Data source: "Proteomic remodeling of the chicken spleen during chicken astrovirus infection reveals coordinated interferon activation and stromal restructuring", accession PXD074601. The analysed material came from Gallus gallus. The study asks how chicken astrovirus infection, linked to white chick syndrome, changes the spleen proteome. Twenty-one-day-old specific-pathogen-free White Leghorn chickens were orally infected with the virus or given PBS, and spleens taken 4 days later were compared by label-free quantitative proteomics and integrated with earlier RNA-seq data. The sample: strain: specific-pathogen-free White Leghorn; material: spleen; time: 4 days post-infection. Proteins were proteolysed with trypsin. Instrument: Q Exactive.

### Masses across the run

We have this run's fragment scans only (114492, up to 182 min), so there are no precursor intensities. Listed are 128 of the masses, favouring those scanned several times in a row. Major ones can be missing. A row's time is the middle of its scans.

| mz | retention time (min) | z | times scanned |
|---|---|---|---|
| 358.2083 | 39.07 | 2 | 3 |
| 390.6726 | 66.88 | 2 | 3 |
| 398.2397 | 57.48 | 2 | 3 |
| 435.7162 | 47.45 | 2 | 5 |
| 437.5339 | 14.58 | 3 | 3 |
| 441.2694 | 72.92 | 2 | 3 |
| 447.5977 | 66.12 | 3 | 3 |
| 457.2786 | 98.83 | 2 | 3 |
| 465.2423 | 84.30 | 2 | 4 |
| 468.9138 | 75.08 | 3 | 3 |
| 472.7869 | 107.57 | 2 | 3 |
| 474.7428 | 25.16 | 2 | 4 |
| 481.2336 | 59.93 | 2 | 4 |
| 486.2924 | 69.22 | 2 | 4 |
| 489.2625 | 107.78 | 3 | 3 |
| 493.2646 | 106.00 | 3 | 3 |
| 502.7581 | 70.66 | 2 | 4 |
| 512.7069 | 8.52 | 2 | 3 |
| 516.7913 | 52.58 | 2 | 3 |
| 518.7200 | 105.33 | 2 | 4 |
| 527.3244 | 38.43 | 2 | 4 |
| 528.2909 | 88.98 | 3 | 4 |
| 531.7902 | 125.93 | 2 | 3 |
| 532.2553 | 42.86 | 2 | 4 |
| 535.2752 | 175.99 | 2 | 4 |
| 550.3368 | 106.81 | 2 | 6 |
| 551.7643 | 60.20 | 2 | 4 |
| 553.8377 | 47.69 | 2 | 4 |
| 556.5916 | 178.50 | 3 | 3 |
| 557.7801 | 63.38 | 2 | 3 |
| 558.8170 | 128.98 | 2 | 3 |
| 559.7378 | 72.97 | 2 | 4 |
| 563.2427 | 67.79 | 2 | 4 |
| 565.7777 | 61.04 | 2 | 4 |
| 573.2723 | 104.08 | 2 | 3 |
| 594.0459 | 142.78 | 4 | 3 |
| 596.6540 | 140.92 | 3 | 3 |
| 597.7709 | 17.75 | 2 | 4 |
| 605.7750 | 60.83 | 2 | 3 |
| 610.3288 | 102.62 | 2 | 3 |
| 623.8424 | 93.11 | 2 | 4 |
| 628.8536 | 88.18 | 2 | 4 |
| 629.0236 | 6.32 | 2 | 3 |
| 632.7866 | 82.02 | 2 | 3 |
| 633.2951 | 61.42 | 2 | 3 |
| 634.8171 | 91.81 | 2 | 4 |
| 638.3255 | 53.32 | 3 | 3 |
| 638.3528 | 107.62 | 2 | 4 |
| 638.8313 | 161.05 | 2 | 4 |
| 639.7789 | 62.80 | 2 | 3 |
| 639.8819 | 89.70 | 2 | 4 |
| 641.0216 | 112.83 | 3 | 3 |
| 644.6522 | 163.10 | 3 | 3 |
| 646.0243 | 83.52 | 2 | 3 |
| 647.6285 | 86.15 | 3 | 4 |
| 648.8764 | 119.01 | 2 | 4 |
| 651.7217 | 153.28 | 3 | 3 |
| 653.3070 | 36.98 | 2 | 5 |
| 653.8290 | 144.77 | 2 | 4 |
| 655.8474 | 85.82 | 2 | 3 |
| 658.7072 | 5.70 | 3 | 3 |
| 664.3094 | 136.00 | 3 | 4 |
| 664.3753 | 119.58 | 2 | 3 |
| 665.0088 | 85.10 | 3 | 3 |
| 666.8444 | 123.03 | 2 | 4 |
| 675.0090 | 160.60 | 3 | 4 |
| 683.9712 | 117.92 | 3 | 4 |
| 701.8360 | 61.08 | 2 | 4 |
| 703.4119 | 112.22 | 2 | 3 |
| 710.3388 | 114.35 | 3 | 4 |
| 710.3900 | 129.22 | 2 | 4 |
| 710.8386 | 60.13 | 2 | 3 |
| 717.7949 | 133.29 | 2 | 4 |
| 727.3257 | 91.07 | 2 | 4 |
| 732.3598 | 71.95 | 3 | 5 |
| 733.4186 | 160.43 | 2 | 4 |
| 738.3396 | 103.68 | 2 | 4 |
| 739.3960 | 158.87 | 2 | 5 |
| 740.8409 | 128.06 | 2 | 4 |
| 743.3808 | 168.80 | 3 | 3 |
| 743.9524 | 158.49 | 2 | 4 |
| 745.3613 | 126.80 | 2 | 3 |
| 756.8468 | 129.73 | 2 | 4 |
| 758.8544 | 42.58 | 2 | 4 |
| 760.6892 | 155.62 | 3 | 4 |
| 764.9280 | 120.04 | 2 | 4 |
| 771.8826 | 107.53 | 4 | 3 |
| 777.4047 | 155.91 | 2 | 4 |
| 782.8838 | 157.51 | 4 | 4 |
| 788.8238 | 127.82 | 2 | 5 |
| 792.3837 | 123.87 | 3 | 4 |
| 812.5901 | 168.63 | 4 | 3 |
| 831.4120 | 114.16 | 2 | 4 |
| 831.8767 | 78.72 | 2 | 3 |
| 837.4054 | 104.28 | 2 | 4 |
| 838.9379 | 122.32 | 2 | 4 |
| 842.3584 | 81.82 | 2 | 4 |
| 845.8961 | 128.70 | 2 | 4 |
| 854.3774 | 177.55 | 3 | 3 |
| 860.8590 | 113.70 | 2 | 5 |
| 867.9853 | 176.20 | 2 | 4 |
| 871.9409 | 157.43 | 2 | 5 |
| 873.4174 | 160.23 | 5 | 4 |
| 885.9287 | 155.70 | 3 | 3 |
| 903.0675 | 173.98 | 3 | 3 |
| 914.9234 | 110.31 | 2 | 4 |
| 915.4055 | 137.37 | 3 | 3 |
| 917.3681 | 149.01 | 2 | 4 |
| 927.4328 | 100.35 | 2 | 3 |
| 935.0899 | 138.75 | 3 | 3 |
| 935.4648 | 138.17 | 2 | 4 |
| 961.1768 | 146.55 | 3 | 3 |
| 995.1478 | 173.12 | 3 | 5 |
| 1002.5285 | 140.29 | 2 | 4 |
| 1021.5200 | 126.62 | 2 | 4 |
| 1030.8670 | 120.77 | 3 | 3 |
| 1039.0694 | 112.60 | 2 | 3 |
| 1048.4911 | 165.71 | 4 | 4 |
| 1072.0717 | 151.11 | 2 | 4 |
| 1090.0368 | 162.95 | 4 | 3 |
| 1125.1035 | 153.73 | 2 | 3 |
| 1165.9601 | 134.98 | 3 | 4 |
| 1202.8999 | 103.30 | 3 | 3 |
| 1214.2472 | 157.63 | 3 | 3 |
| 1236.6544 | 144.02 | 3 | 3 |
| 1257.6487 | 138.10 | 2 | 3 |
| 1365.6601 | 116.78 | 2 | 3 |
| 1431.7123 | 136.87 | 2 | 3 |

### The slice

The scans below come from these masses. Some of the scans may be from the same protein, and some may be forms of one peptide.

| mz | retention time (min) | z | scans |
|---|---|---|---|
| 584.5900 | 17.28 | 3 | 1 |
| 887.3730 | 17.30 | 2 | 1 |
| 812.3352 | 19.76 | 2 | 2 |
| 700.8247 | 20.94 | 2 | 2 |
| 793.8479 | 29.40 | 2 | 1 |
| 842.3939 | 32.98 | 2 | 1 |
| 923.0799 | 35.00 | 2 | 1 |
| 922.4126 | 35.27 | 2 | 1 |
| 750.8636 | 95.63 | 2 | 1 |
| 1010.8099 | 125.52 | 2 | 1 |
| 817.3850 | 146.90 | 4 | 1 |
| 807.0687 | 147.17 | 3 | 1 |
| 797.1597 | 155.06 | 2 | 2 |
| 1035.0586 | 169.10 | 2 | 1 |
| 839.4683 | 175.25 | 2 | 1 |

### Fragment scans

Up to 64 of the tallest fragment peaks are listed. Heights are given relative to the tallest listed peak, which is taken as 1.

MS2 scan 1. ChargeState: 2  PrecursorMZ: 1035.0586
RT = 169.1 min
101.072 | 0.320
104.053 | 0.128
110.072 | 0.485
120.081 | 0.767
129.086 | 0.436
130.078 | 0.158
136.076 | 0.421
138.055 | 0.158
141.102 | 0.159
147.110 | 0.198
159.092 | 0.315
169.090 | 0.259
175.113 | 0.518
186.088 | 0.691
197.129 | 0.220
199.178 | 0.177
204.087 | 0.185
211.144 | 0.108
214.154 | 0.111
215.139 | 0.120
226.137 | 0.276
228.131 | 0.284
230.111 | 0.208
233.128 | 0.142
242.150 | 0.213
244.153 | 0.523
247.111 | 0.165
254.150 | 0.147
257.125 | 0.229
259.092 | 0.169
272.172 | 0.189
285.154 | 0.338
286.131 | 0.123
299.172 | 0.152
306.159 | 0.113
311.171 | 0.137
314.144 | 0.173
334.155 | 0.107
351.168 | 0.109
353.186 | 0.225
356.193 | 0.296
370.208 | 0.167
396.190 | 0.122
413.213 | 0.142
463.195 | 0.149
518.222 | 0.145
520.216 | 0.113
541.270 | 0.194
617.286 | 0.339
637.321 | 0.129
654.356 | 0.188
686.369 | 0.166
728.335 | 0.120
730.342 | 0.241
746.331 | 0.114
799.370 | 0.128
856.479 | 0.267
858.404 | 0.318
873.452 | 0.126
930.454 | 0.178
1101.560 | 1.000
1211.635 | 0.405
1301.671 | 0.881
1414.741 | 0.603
Identified fragments: [(101.072, "imm. Q"), (104.053, "imm. M"), (147.110, "y1"), (159.092, "imm. W"), (186.088, "b2"), (285.154, "b3"), (356.193, "int. QVQ"), (370.208, "int. QQL"), (396.190, "b4-NH3"), (413.213, "b4"), (541.270, "b5"), (637.321, "b6-NH3"), (654.356, "b6"), (730.342, "int. PMWMAL"), (873.452, "y7"), (1101.560, "y9"), (1301.671, "y11"), (1414.741, "y12")]
Top hit: GQVQQLISLPMWMALQPK via the M+1 peak
Confidence: 0.99
Not ruled out: nothing close
Protein: RNA helicase aquarius (AQR, A0A8V0XHD1)

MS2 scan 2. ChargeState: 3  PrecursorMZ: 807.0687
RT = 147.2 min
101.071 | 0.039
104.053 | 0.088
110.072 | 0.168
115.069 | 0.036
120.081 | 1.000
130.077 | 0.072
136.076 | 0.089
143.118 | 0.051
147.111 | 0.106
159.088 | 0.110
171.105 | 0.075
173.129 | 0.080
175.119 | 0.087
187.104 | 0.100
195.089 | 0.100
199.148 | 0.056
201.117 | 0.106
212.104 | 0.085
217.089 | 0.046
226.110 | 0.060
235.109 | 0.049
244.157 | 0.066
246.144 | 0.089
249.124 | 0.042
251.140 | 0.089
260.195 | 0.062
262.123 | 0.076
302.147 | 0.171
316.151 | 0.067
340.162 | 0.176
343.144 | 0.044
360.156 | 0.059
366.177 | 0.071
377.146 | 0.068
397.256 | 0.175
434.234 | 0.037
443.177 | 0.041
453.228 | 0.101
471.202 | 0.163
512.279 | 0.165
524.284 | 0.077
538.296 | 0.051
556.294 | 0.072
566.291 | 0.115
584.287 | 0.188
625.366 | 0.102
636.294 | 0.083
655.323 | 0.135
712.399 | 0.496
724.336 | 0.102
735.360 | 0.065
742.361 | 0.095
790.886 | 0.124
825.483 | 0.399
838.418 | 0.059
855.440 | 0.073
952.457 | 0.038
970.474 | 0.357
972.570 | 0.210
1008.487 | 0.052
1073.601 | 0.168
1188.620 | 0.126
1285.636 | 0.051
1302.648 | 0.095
Identified fragments: [(101.071, "imm. Q"), (104.053, "imm. M"), (110.072, "imm. H"), (120.081, "imm. F"), (147.111, "y1"), (212.104, "int. PN"), (249.124, "int. TF"), (260.195, "y2"), (316.151, "int. SLD"), (340.162, "int. PNQ"), (343.144, "b3"), (366.177, "int. IDH"), (377.146, "int. DFN"), (397.256, "y3"), (471.202, "b4"), (512.279, "y4"), (524.284, "int. PNQIA"), (556.294, "a5"), (584.287, "b5"), (625.366, "y5"), (655.323, "b6"), (712.399, "y6"), (724.336, "b7-H2O"), (742.361, "b7"), (825.483, "y7"), (838.418, "b8-NH3"), (855.440, "b8"), (952.457, "b9-H2O"), (970.474, "b9"), (1073.601, "y9"), (1188.620, "y10"), (1285.636, "y11-NH3")]
Top hit: MPNQIASLDFNDTFLSIDHLK
Confidence: 0.98
Not ruled out: nothing close
Protein: RNA helicase aquarius (AQR, A0A8V0XHD1)

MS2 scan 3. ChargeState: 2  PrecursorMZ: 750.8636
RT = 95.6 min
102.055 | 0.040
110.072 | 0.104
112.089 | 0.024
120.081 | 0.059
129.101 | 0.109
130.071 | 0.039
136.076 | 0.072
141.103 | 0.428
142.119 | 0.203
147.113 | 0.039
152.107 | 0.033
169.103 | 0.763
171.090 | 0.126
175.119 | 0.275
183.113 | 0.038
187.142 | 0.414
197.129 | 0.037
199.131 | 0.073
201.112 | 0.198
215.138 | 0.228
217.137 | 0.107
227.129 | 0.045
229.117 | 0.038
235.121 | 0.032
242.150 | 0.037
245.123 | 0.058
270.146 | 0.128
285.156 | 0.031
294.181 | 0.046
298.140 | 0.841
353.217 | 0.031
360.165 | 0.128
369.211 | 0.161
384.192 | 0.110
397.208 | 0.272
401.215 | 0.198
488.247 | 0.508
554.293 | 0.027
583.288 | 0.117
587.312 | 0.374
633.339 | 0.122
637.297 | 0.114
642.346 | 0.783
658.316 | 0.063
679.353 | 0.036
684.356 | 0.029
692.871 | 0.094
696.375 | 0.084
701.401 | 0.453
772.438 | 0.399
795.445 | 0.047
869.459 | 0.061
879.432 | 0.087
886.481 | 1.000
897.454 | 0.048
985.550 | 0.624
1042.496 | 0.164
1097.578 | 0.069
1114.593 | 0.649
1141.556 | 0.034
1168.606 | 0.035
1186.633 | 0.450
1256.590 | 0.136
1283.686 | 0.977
Identified fragments: [(102.055, "imm. E"), (136.076, "imm. Y"), (175.119, "y1"), (217.137, "a2"), (879.432, "y7"), (1042.496, "y8"), (1141.556, "y9"), (1256.590, "y10")]
Top hit: IMDVYENLYQGR
Confidence: 0.90
Not ruled out: nothing close
Protein: non-specific serine/threonine protein kinase (MAPKAPK2, F1NCY7)

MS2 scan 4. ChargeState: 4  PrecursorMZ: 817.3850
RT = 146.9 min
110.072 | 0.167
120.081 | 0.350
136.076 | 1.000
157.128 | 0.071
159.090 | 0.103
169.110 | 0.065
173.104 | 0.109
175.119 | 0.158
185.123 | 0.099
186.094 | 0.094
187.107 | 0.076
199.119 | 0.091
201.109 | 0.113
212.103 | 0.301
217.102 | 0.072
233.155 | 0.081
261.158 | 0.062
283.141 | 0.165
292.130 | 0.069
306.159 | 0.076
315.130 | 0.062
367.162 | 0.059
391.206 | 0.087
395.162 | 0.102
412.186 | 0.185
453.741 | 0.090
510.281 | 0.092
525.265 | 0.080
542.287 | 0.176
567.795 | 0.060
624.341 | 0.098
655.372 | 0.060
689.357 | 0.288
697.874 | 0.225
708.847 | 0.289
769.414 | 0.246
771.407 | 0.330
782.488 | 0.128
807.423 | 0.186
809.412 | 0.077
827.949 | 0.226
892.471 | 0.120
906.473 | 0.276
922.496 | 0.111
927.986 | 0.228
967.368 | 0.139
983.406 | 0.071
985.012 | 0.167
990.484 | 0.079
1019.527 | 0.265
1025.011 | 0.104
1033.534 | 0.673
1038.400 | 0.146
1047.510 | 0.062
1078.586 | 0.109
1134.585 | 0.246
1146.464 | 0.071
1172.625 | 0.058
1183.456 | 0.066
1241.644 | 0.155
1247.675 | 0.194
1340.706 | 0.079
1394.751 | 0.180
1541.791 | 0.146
Identified fragments: [(110.072, "imm. H"), (120.081, "imm. F"), (136.076, "imm. Y"), (175.119, "y1"), (212.103, "b3-H2O"), (261.158, "int. LF"), (283.141, "int. PNA"), (306.159, "y2"), (315.130, "int. NAE"), (412.186, "int. PNAE"), (453.741, "y7++"), (510.281, "y8++"), (525.265, "y4-NH3"), (542.287, "y4"), (567.795, "y9++"), (624.341, "y10++"), (655.372, "y5"), (689.357, "y17+++"), (697.874, "y11++"), (769.414, "y6"), (771.407, "y12++"), (827.949, "y13++"), (892.471, "y14++"), (906.473, "y7"), (927.986, "y15++"), (967.368, "b10"), (985.012, "y16++"), (1033.534, "y17++"), (1038.400, "b11"), (1134.585, "y9"), (1183.456, "b12-H2O"), (1247.675, "y10"), (1394.751, "y11"), (1541.791, "y12")]
Top hit: ATGGGYESEDAYPNAELFFLDIHNIHVMR
Confidence: 0.99
Not ruled out: nothing close
Protein: Myotubularin (MTM1, A0A8V0YDK9)

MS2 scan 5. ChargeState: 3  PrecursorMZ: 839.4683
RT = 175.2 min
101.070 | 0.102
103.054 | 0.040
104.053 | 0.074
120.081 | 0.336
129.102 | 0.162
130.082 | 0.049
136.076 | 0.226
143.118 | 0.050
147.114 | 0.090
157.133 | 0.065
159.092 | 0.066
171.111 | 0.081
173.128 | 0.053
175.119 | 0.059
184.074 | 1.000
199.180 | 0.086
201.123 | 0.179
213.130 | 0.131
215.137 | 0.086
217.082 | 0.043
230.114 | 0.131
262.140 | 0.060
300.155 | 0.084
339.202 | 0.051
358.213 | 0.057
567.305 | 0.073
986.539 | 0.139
Identified fragments: no assignments
Top hit: none found

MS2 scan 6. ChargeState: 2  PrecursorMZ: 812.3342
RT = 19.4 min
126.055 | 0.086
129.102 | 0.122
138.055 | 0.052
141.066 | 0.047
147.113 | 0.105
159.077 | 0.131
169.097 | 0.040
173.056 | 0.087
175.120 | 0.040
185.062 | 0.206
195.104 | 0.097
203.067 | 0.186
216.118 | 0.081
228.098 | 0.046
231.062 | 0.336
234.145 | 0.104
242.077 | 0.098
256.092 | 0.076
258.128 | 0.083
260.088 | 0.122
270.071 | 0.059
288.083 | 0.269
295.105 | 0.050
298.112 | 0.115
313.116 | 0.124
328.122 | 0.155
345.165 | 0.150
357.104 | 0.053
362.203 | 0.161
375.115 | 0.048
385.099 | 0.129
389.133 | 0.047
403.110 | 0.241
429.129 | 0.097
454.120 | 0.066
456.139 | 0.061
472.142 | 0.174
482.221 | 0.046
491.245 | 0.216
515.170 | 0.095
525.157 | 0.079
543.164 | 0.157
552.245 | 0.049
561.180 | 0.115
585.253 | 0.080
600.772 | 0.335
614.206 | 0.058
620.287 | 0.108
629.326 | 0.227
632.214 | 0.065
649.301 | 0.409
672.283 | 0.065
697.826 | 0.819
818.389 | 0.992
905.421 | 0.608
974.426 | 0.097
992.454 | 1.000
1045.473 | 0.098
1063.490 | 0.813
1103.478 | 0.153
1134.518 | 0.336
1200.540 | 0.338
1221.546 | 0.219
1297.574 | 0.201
Identified fragments: [(129.102, "y1-H2O"), (141.066, "int. SA-H2O"), (147.113, "y1"), (159.077, "int. SA"), (173.056, "int. DG"), (203.067, "a2"), (231.062, "b2"), (234.145, "y2"), (260.088, "a3"), (270.071, "b3-H2O"), (288.083, "b3"), (362.203, "y3"), (375.115, "a4"), (385.099, "b4-H2O"), (403.110, "b4"), (491.245, "y4"), (543.164, "b6-H2O"), (561.180, "b6"), (585.253, "int. PTEEQ"), (614.206, "b7-H2O"), (620.287, "y5"), (632.214, "b7"), (672.283, "int. PTEEQS"), (818.389, "y7"), (905.421, "y8"), (992.454, "y9"), (1045.473, "y10-H2O"), (1063.490, "y10"), (1134.518, "y11"), (1221.546, "y12")]
Top hit: DDGDSAASSPTEEQSK
Confidence: 0.99
Not ruled out: nothing close
Protein: MARCKS like 1 (MARCKSL1, Q5ZKS0)

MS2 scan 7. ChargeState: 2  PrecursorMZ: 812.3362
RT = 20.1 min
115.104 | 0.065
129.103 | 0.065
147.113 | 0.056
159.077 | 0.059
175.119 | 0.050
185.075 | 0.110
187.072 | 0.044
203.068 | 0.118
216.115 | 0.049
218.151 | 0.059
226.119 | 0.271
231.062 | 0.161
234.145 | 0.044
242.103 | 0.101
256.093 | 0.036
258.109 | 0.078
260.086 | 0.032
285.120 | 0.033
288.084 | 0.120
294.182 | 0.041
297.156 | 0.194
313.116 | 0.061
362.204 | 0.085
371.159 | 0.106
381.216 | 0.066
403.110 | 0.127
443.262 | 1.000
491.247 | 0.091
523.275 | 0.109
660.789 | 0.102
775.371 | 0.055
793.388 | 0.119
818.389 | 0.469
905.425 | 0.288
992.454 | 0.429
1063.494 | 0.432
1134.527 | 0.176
Same precursor as scan 6. The peaks in common include scan 6's y2, y3, y4, y7, y8, y9, y10 and y11.
Identified fragments: [(129.103, "y1-H2O"), (147.113, "y1"), (159.077, "int. SA"), (203.068, "a2"), (231.062, "b2"), (234.145, "y2"), (258.109, "int. EQ"), (260.086, "a3"), (288.084, "b3"), (362.204, "y3"), (403.110, "b4"), (491.247, "y4"), (818.389, "y7"), (905.425, "y8"), (992.454, "y9"), (1063.494, "y10"), (1134.527, "y11")]
Top hit: DDGDSAASSPTEEQSK
Confidence: 0.99
Not ruled out: nothing close
Protein: MARCKS like 1 (MARCKSL1, Q5ZKS0)

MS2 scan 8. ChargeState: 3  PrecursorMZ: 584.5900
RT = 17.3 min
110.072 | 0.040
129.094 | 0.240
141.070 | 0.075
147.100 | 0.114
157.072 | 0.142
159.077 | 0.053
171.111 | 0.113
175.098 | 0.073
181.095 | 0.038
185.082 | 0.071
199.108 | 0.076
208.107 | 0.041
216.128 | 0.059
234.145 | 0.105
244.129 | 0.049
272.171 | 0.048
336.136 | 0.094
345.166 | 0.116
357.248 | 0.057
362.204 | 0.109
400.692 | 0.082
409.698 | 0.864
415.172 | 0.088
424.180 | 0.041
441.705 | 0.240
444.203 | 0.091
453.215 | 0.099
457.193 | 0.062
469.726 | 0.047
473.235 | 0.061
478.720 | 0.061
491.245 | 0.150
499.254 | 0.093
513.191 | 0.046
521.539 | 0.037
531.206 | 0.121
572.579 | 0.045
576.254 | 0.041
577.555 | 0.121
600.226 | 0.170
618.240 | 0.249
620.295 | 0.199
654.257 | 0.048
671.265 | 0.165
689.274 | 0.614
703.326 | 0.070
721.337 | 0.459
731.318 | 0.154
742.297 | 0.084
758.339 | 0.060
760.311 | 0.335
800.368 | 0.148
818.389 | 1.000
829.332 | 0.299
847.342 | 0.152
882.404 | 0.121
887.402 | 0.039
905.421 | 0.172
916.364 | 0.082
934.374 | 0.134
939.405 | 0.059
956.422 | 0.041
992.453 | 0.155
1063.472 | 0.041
Compared with scan 7, the neutral mass is about 128.09 Da heavier. The peaks in common include that scan's y2, y3, y4, y7, y8 and y9. Moved by the same mass: scan 7's b4 to 531.206 (b5 here).
Identified fragments: [(159.077, "int. SA"), (171.111, "int. PT-CO"), (199.108, "int. PT"), (234.145, "y2"), (244.129, "b2"), (336.136, "b7-H2O++"), (362.204, "y3"), (400.692, "y7-H2O++"), (409.698, "y7++"), (415.172, "b9-H2O++"), (453.215, "y8++"), (457.193, "int. PTEE"), (473.235, "y4-H2O"), (491.245, "y4"), (513.191, "b5-H2O"), (531.206, "b5"), (600.226, "b6-H2O"), (618.240, "b6"), (620.295, "y5"), (671.265, "b7-H2O"), (689.274, "b7"), (703.326, "y6-H2O"), (721.337, "y6"), (742.297, "b8-H2O"), (760.311, "b8"), (818.389, "y7"), (829.332, "b9-H2O"), (847.342, "b9"), (905.421, "y8"), (916.364, "b10-H2O"), (934.374, "b10"), (992.453, "y9")]
Top hit: KDDGDSAASSPTEEQSK
Confidence: 0.99
Not ruled out: nothing close
Protein: MARCKS like 1 (MARCKSL1, Q5ZKS0)

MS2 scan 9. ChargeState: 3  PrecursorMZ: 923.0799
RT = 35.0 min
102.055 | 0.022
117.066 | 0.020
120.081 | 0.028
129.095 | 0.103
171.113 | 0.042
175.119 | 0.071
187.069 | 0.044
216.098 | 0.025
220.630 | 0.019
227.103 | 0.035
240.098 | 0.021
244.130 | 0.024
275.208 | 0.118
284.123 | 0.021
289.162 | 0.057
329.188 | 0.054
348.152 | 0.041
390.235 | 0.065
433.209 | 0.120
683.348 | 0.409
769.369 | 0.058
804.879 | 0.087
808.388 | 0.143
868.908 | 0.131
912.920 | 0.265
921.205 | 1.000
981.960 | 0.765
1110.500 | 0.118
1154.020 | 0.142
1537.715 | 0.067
Identified fragments: [(102.055, "imm. E"), (117.066, "a2"), (175.119, "y1"), (187.069, "int. GE"), (216.098, "int. QS"), (227.103, "int. EP"), (284.123, "int. PEG"), (289.162, "y2"), (683.348, "y6"), (769.369, "y15++"), (804.879, "y16++"), (868.908, "y18++"), (981.960, "y20++"), (1110.500, "y23++"), (1154.020, "y24++"), (1537.715, "y15")]
Top hit: SGEGQSGAEPEGAAGGPGAEEEKPPAENR via the M+2 peak
Confidence: 0.90
Not ruled out: nothing close
Protein: MARCKS like 1 (MARCKSL1, Q5ZKS0)

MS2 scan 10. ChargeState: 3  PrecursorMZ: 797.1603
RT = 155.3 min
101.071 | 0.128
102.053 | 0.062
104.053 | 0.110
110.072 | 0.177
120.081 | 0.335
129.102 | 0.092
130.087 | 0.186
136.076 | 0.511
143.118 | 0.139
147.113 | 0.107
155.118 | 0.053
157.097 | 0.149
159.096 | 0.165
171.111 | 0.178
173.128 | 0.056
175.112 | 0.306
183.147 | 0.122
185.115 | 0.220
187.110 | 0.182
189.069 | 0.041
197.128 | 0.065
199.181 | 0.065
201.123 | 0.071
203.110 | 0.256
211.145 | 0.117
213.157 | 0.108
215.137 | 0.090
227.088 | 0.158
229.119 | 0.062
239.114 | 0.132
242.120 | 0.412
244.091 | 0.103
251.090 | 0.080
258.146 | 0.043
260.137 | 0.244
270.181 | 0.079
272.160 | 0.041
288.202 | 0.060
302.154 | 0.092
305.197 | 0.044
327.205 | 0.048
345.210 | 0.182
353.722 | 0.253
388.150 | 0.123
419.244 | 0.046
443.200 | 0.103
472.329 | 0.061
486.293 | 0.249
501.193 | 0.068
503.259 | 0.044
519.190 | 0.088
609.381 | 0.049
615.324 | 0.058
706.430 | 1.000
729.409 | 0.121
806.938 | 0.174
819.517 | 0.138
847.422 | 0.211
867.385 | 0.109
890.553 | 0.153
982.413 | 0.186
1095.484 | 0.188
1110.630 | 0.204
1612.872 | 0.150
Identified fragments: no assignments
Top hit: unknown

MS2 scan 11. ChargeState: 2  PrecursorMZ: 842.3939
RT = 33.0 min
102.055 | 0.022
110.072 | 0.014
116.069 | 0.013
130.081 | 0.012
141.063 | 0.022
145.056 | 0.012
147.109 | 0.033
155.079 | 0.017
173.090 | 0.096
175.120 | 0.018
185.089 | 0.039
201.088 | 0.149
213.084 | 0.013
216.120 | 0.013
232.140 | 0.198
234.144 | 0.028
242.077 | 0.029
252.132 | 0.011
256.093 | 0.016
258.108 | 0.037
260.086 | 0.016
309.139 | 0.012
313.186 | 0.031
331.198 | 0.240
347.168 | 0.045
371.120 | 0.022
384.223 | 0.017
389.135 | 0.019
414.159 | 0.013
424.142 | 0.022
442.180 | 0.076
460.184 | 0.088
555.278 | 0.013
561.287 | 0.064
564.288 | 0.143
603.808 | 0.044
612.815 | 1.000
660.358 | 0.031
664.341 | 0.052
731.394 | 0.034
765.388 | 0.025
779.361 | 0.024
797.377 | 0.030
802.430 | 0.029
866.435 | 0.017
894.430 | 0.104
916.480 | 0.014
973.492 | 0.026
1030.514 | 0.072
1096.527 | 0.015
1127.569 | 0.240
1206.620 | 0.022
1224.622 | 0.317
Identified fragments: [(102.055, "imm. E"), (173.090, "a2"), (201.088, "b2"), (234.144, "y2"), (242.077, "int. GSD-H2O"), (252.132, "int. PPG"), (258.108, "b3"), (260.086, "int. GSD"), (313.186, "y3-H2O"), (331.198, "y3"), (555.278, "y12-H2O++"), (561.287, "y5"), (564.288, "y12++"), (603.808, "y13-H2O++"), (612.815, "y13++"), (660.358, "y6"), (731.394, "y7"), (802.430, "y8"), (916.480, "y9"), (973.492, "y10"), (1030.514, "y11"), (1127.569, "y12"), (1206.620, "y13-H2O"), (1224.622, "y13")]
Top hit: AEGSDPPGGNAAVTEPSK
Confidence: 0.99
Not ruled out: nothing close
Protein: MARCKS like 1 (MARCKSL1, Q5ZKS0)

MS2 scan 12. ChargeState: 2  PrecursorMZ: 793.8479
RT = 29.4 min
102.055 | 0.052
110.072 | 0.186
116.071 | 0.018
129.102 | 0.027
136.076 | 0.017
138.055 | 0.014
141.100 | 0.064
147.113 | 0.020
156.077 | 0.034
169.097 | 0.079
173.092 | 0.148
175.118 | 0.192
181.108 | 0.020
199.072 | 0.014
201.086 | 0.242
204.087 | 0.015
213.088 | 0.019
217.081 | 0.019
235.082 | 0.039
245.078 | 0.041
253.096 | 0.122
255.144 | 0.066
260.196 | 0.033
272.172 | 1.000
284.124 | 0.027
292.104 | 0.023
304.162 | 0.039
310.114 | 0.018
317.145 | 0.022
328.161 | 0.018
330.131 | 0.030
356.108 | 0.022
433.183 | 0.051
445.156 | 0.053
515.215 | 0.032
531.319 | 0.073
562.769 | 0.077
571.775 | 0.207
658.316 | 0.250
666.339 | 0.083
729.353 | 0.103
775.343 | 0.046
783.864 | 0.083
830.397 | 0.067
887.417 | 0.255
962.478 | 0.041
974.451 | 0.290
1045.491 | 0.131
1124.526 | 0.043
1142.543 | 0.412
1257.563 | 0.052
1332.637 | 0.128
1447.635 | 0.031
Identified fragments: [(102.055, "imm. E"), (141.100, "int. PA-CO"), (169.097, "int. PA"), (173.092, "a2"), (175.118, "y1"), (201.086, "b2"), (213.088, "int. DP"), (217.081, "int. ED-CO"), (245.078, "int. ED"), (284.124, "int. DPA"), (304.162, "y2"), (317.145, "int. ASGT"), (330.131, "b3"), (445.156, "b4"), (562.769, "y11-H2O++"), (571.775, "y11++"), (658.316, "y5"), (729.353, "y6"), (830.397, "y7"), (887.417, "y8"), (974.451, "y9"), (1045.491, "y10"), (1124.526, "y11-H2O"), (1142.543, "y11"), (1257.563, "y12")]
Top hit: AEEDPASGTAPQEER
Confidence: 0.99
Not ruled out: nothing close
Protein: MARCKS like 1 (MARCKSL1, Q5ZKS0)

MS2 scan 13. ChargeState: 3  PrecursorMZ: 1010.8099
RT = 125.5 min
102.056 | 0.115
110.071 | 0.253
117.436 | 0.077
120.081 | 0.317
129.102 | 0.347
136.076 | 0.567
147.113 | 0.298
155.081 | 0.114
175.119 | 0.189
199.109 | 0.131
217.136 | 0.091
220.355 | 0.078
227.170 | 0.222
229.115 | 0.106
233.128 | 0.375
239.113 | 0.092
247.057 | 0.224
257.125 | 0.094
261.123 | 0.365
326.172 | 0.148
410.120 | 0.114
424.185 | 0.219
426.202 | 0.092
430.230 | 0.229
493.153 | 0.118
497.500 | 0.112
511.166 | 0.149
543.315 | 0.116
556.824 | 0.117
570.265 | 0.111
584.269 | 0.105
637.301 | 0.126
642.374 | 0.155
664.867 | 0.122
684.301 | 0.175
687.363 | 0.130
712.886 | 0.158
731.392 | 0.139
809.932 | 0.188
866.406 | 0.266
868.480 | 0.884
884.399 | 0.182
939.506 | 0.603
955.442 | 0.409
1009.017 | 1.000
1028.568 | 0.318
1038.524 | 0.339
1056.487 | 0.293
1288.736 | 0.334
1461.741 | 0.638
Identified fragments: [(102.056, "a1"), (110.071, "imm. H"), (129.102, "y1-H2O"), (136.076, "imm. Y"), (147.113, "y1"), (155.081, "int. GP"), (199.109, "int. TP"), (233.128, "int. PY-CO"), (239.113, "int. TH"), (247.057, "int. PC(+45.99)"), (261.123, "int. PY"), (326.172, "int. PEV"), (410.120, "int. PC(+45.99)Y"), (424.185, "int. PYY"), (426.202, "int. YYV"), (430.230, "y4"), (511.166, "int. TPC(+45.99)Y"), (543.315, "y5"), (642.374, "y6"), (684.301, "b6"), (731.392, "y13++"), (866.406, "b8-H2O"), (868.480, "y8"), (884.399, "b8"), (939.506, "y9"), (955.442, "b9"), (1056.487, "b10"), (1461.741, "y13")]
Top hit: ETTTHNSLATPC(+45.99)YTPYYVAPEVLGPEK via the M+3 peak
Confidence: 0.90
Not ruled out: nothing close
Protein: non-specific serine/threonine protein kinase (MAPKAPK2, F1NCY7)

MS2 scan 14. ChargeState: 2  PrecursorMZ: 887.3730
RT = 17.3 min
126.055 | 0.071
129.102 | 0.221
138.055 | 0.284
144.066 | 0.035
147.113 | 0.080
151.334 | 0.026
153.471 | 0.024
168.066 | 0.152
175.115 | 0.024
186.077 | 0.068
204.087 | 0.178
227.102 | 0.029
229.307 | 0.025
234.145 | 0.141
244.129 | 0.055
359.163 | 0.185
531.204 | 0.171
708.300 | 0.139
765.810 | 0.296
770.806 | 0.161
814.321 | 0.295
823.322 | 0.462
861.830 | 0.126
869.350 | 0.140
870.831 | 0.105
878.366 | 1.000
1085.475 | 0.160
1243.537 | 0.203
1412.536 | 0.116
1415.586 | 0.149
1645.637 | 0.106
Compared with scan 8, this peptide measures about 21.98 Da heavier. Shared peaks include that scan's b2, b5 and y2.
Identified fragments: [(129.102, "y1-H2O"), (147.113, "y1"), (227.102, "b2-NH3"), (234.145, "y2"), (244.129, "b2"), (359.163, "b3"), (531.204, "b5"), (708.300, "y14++"), (765.810, "y15++"), (770.806, "b15++"), (814.321, "b16++"), (823.322, "y16++"), (878.366, "prec-H2O++"), (1085.475, "y10"), (1243.537, "y12"), (1412.536, "b14"), (1415.586, "y14"), (1645.637, "y16")]
Top hit: KDDGDSAASSPTEEQSK with a sodium ion in place of a proton (+21.982 Da); the site is not settled
Confidence: 0.90
Not ruled out: nothing close
Protein: MARCKS like 1 (MARCKSL1, Q5ZKS0)

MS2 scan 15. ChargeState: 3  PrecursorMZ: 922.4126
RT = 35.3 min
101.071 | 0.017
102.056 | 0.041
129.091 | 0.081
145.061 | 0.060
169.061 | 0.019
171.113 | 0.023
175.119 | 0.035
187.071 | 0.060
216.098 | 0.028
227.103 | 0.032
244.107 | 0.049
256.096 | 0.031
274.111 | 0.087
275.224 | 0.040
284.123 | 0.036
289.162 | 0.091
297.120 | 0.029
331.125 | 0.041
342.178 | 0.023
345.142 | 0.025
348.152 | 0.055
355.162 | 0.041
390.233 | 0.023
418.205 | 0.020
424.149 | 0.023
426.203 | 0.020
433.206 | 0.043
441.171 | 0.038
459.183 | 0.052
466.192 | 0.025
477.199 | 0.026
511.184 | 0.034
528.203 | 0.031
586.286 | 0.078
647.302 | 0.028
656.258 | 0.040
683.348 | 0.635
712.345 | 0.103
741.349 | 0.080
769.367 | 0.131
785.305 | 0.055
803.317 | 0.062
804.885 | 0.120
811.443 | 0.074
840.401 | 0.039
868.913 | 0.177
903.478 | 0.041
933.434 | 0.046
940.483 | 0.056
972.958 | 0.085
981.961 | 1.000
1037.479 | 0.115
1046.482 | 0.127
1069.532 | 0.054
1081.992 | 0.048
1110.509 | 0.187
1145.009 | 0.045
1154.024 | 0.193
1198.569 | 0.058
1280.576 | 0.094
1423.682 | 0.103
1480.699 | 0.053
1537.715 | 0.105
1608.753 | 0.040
Identified fragments: [(101.071, "imm. Q"), (102.056, "imm. E"), (145.061, "b2"), (169.061, "int. GE-H2O"), (175.119, "y1"), (187.071, "int. GE"), (216.098, "int. QS"), (227.103, "int. EP"), (256.096, "b3-H2O"), (284.123, "int. PEG"), (289.162, "y2"), (331.125, "b4"), (342.178, "y6++"), (345.142, "int. SGAE"), (355.162, "int. GAEP"), (418.205, "y3"), (441.171, "b5-H2O"), (459.183, "b5"), (528.203, "b6-H2O"), (656.258, "b8-H2O"), (683.348, "y6"), (712.345, "y13++"), (769.367, "y15++"), (785.305, "b9-H2O"), (803.317, "b9"), (804.885, "y16++"), (811.443, "y7"), (840.401, "y17++"), (868.913, "y18++"), (933.434, "y19++"), (940.483, "y8"), (972.958, "y20-H2O++"), (981.961, "y20++"), (1037.479, "y21-H2O++"), (1046.482, "y21++"), (1069.532, "y9"), (1081.992, "y22++"), (1110.509, "y23++"), (1154.024, "y24++"), (1198.569, "y10"), (1423.682, "y13"), (1480.699, "y14"), (1537.715, "y15"), (1608.753, "y16")]
Top hit: SGEGQSGAEPEGAAGGPGAEEEKPPAENR
Confidence: 0.99
Not ruled out: nothing close
Protein: MARCKS like 1 (MARCKSL1, Q5ZKS0)

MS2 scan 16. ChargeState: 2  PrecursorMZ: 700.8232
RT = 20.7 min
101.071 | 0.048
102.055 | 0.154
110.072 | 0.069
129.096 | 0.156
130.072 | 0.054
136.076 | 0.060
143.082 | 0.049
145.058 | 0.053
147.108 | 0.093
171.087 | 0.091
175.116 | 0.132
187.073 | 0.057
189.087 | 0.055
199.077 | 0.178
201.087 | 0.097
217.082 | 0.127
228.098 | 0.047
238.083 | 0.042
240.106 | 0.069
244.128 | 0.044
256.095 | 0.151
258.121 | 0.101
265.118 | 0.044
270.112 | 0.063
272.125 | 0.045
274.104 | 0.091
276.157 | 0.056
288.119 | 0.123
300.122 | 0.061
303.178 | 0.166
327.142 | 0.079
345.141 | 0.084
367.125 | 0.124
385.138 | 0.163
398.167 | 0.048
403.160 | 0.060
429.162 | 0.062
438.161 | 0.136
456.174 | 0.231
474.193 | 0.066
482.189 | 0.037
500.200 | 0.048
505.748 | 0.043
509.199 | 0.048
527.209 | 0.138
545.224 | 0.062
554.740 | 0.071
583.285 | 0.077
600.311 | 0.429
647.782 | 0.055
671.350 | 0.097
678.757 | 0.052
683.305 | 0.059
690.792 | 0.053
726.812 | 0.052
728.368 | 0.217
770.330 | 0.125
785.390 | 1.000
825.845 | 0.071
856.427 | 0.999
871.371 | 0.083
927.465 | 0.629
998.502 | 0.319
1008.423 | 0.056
Identified fragments: [(101.071, "imm. Q"), (102.055, "a1"), (143.082, "int. AA"), (187.073, "b2"), (189.087, "int. SE-CO"), (201.087, "int. EA"), (217.082, "int. SE"), (256.095, "b3-H2O"), (272.125, "int. EAA"), (274.104, "b3"), (288.119, "int. SEA"), (303.178, "y2"), (345.141, "int. GSEA"), (385.138, "b4-H2O"), (456.174, "b5-H2O"), (527.209, "b6-H2O"), (545.224, "b6"), (583.285, "y5-NH3"), (600.311, "y5"), (671.350, "y6"), (728.368, "y7"), (785.390, "y8"), (856.427, "y9"), (927.465, "y10"), (998.502, "y11")]
Top hit: EGSEAAAGGAPAEQR
Confidence: 0.99
Not ruled out: nothing close
Protein: Taxilin alpha (TXLNA, A0A3Q3B2W9)

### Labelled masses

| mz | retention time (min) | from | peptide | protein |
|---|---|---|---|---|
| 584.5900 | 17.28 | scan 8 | KDDGDSAASSPTEEQSK | MARCKSL1 |
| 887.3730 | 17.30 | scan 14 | KDDGDSAASSPTEEQSK plus a sodium ion in place of a proton (+21.982 Da), site not determined | MARCKSL1 |
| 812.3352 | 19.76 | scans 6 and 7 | DDGDSAASSPTEEQSK | MARCKSL1 |
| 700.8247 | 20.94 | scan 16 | EGSEAAAGGAPAEQR | TXLNA |
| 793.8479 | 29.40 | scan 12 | AEEDPASGTAPQEER | MARCKSL1 |
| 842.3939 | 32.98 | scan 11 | AEGSDPPGGNAAVTEPSK | MARCKSL1 |
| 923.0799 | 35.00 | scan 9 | SGEGQSGAEPEGAAGGPGAEEEKPPAENR via the M+2 peak | MARCKSL1 |
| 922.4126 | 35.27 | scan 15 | SGEGQSGAEPEGAAGGPGAEEEKPPAENR | MARCKSL1 |
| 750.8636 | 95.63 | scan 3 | IMDVYENLYQGR | MAPKAPK2 |
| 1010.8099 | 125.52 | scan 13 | ETTTHNSLATPC(+45.99)YTPYYVAPEVLGPEK via the M+3 peak | MAPKAPK2 |
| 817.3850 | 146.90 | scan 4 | ATGGGYESEDAYPNAELFFLDIHNIHVMR | MTM1 |
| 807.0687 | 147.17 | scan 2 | MPNQIASLDFNDTFLSIDHLK | AQR |
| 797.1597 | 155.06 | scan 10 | not assigned | - |
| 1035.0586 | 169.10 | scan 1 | GQVQQLISLPMWMALQPK via the M+1 peak | AQR |
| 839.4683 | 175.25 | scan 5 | not assigned | - |

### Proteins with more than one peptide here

- Scans 1 and 2: 2 peptides of RNA helicase aquarius (AQR, A0A8V0XHD1). These scans cover residues 217-234 and 758-778 of its 1513 residues.
- Scans 3 and 13: 2 peptides of non-specific serine/threonine protein kinase (MAPKAPK2, F1NCY7). These scans cover residues 115-126 and 208-234 of its 395 residues.
- Scans 6, 7, 8, 9, 11, 12, 14 and 15: 5 peptides of MARCKS like 1 (MARCKSL1, Q5ZKS0). These scans cover residues 11-28, 124-140 and 145-188 of its 213 residues.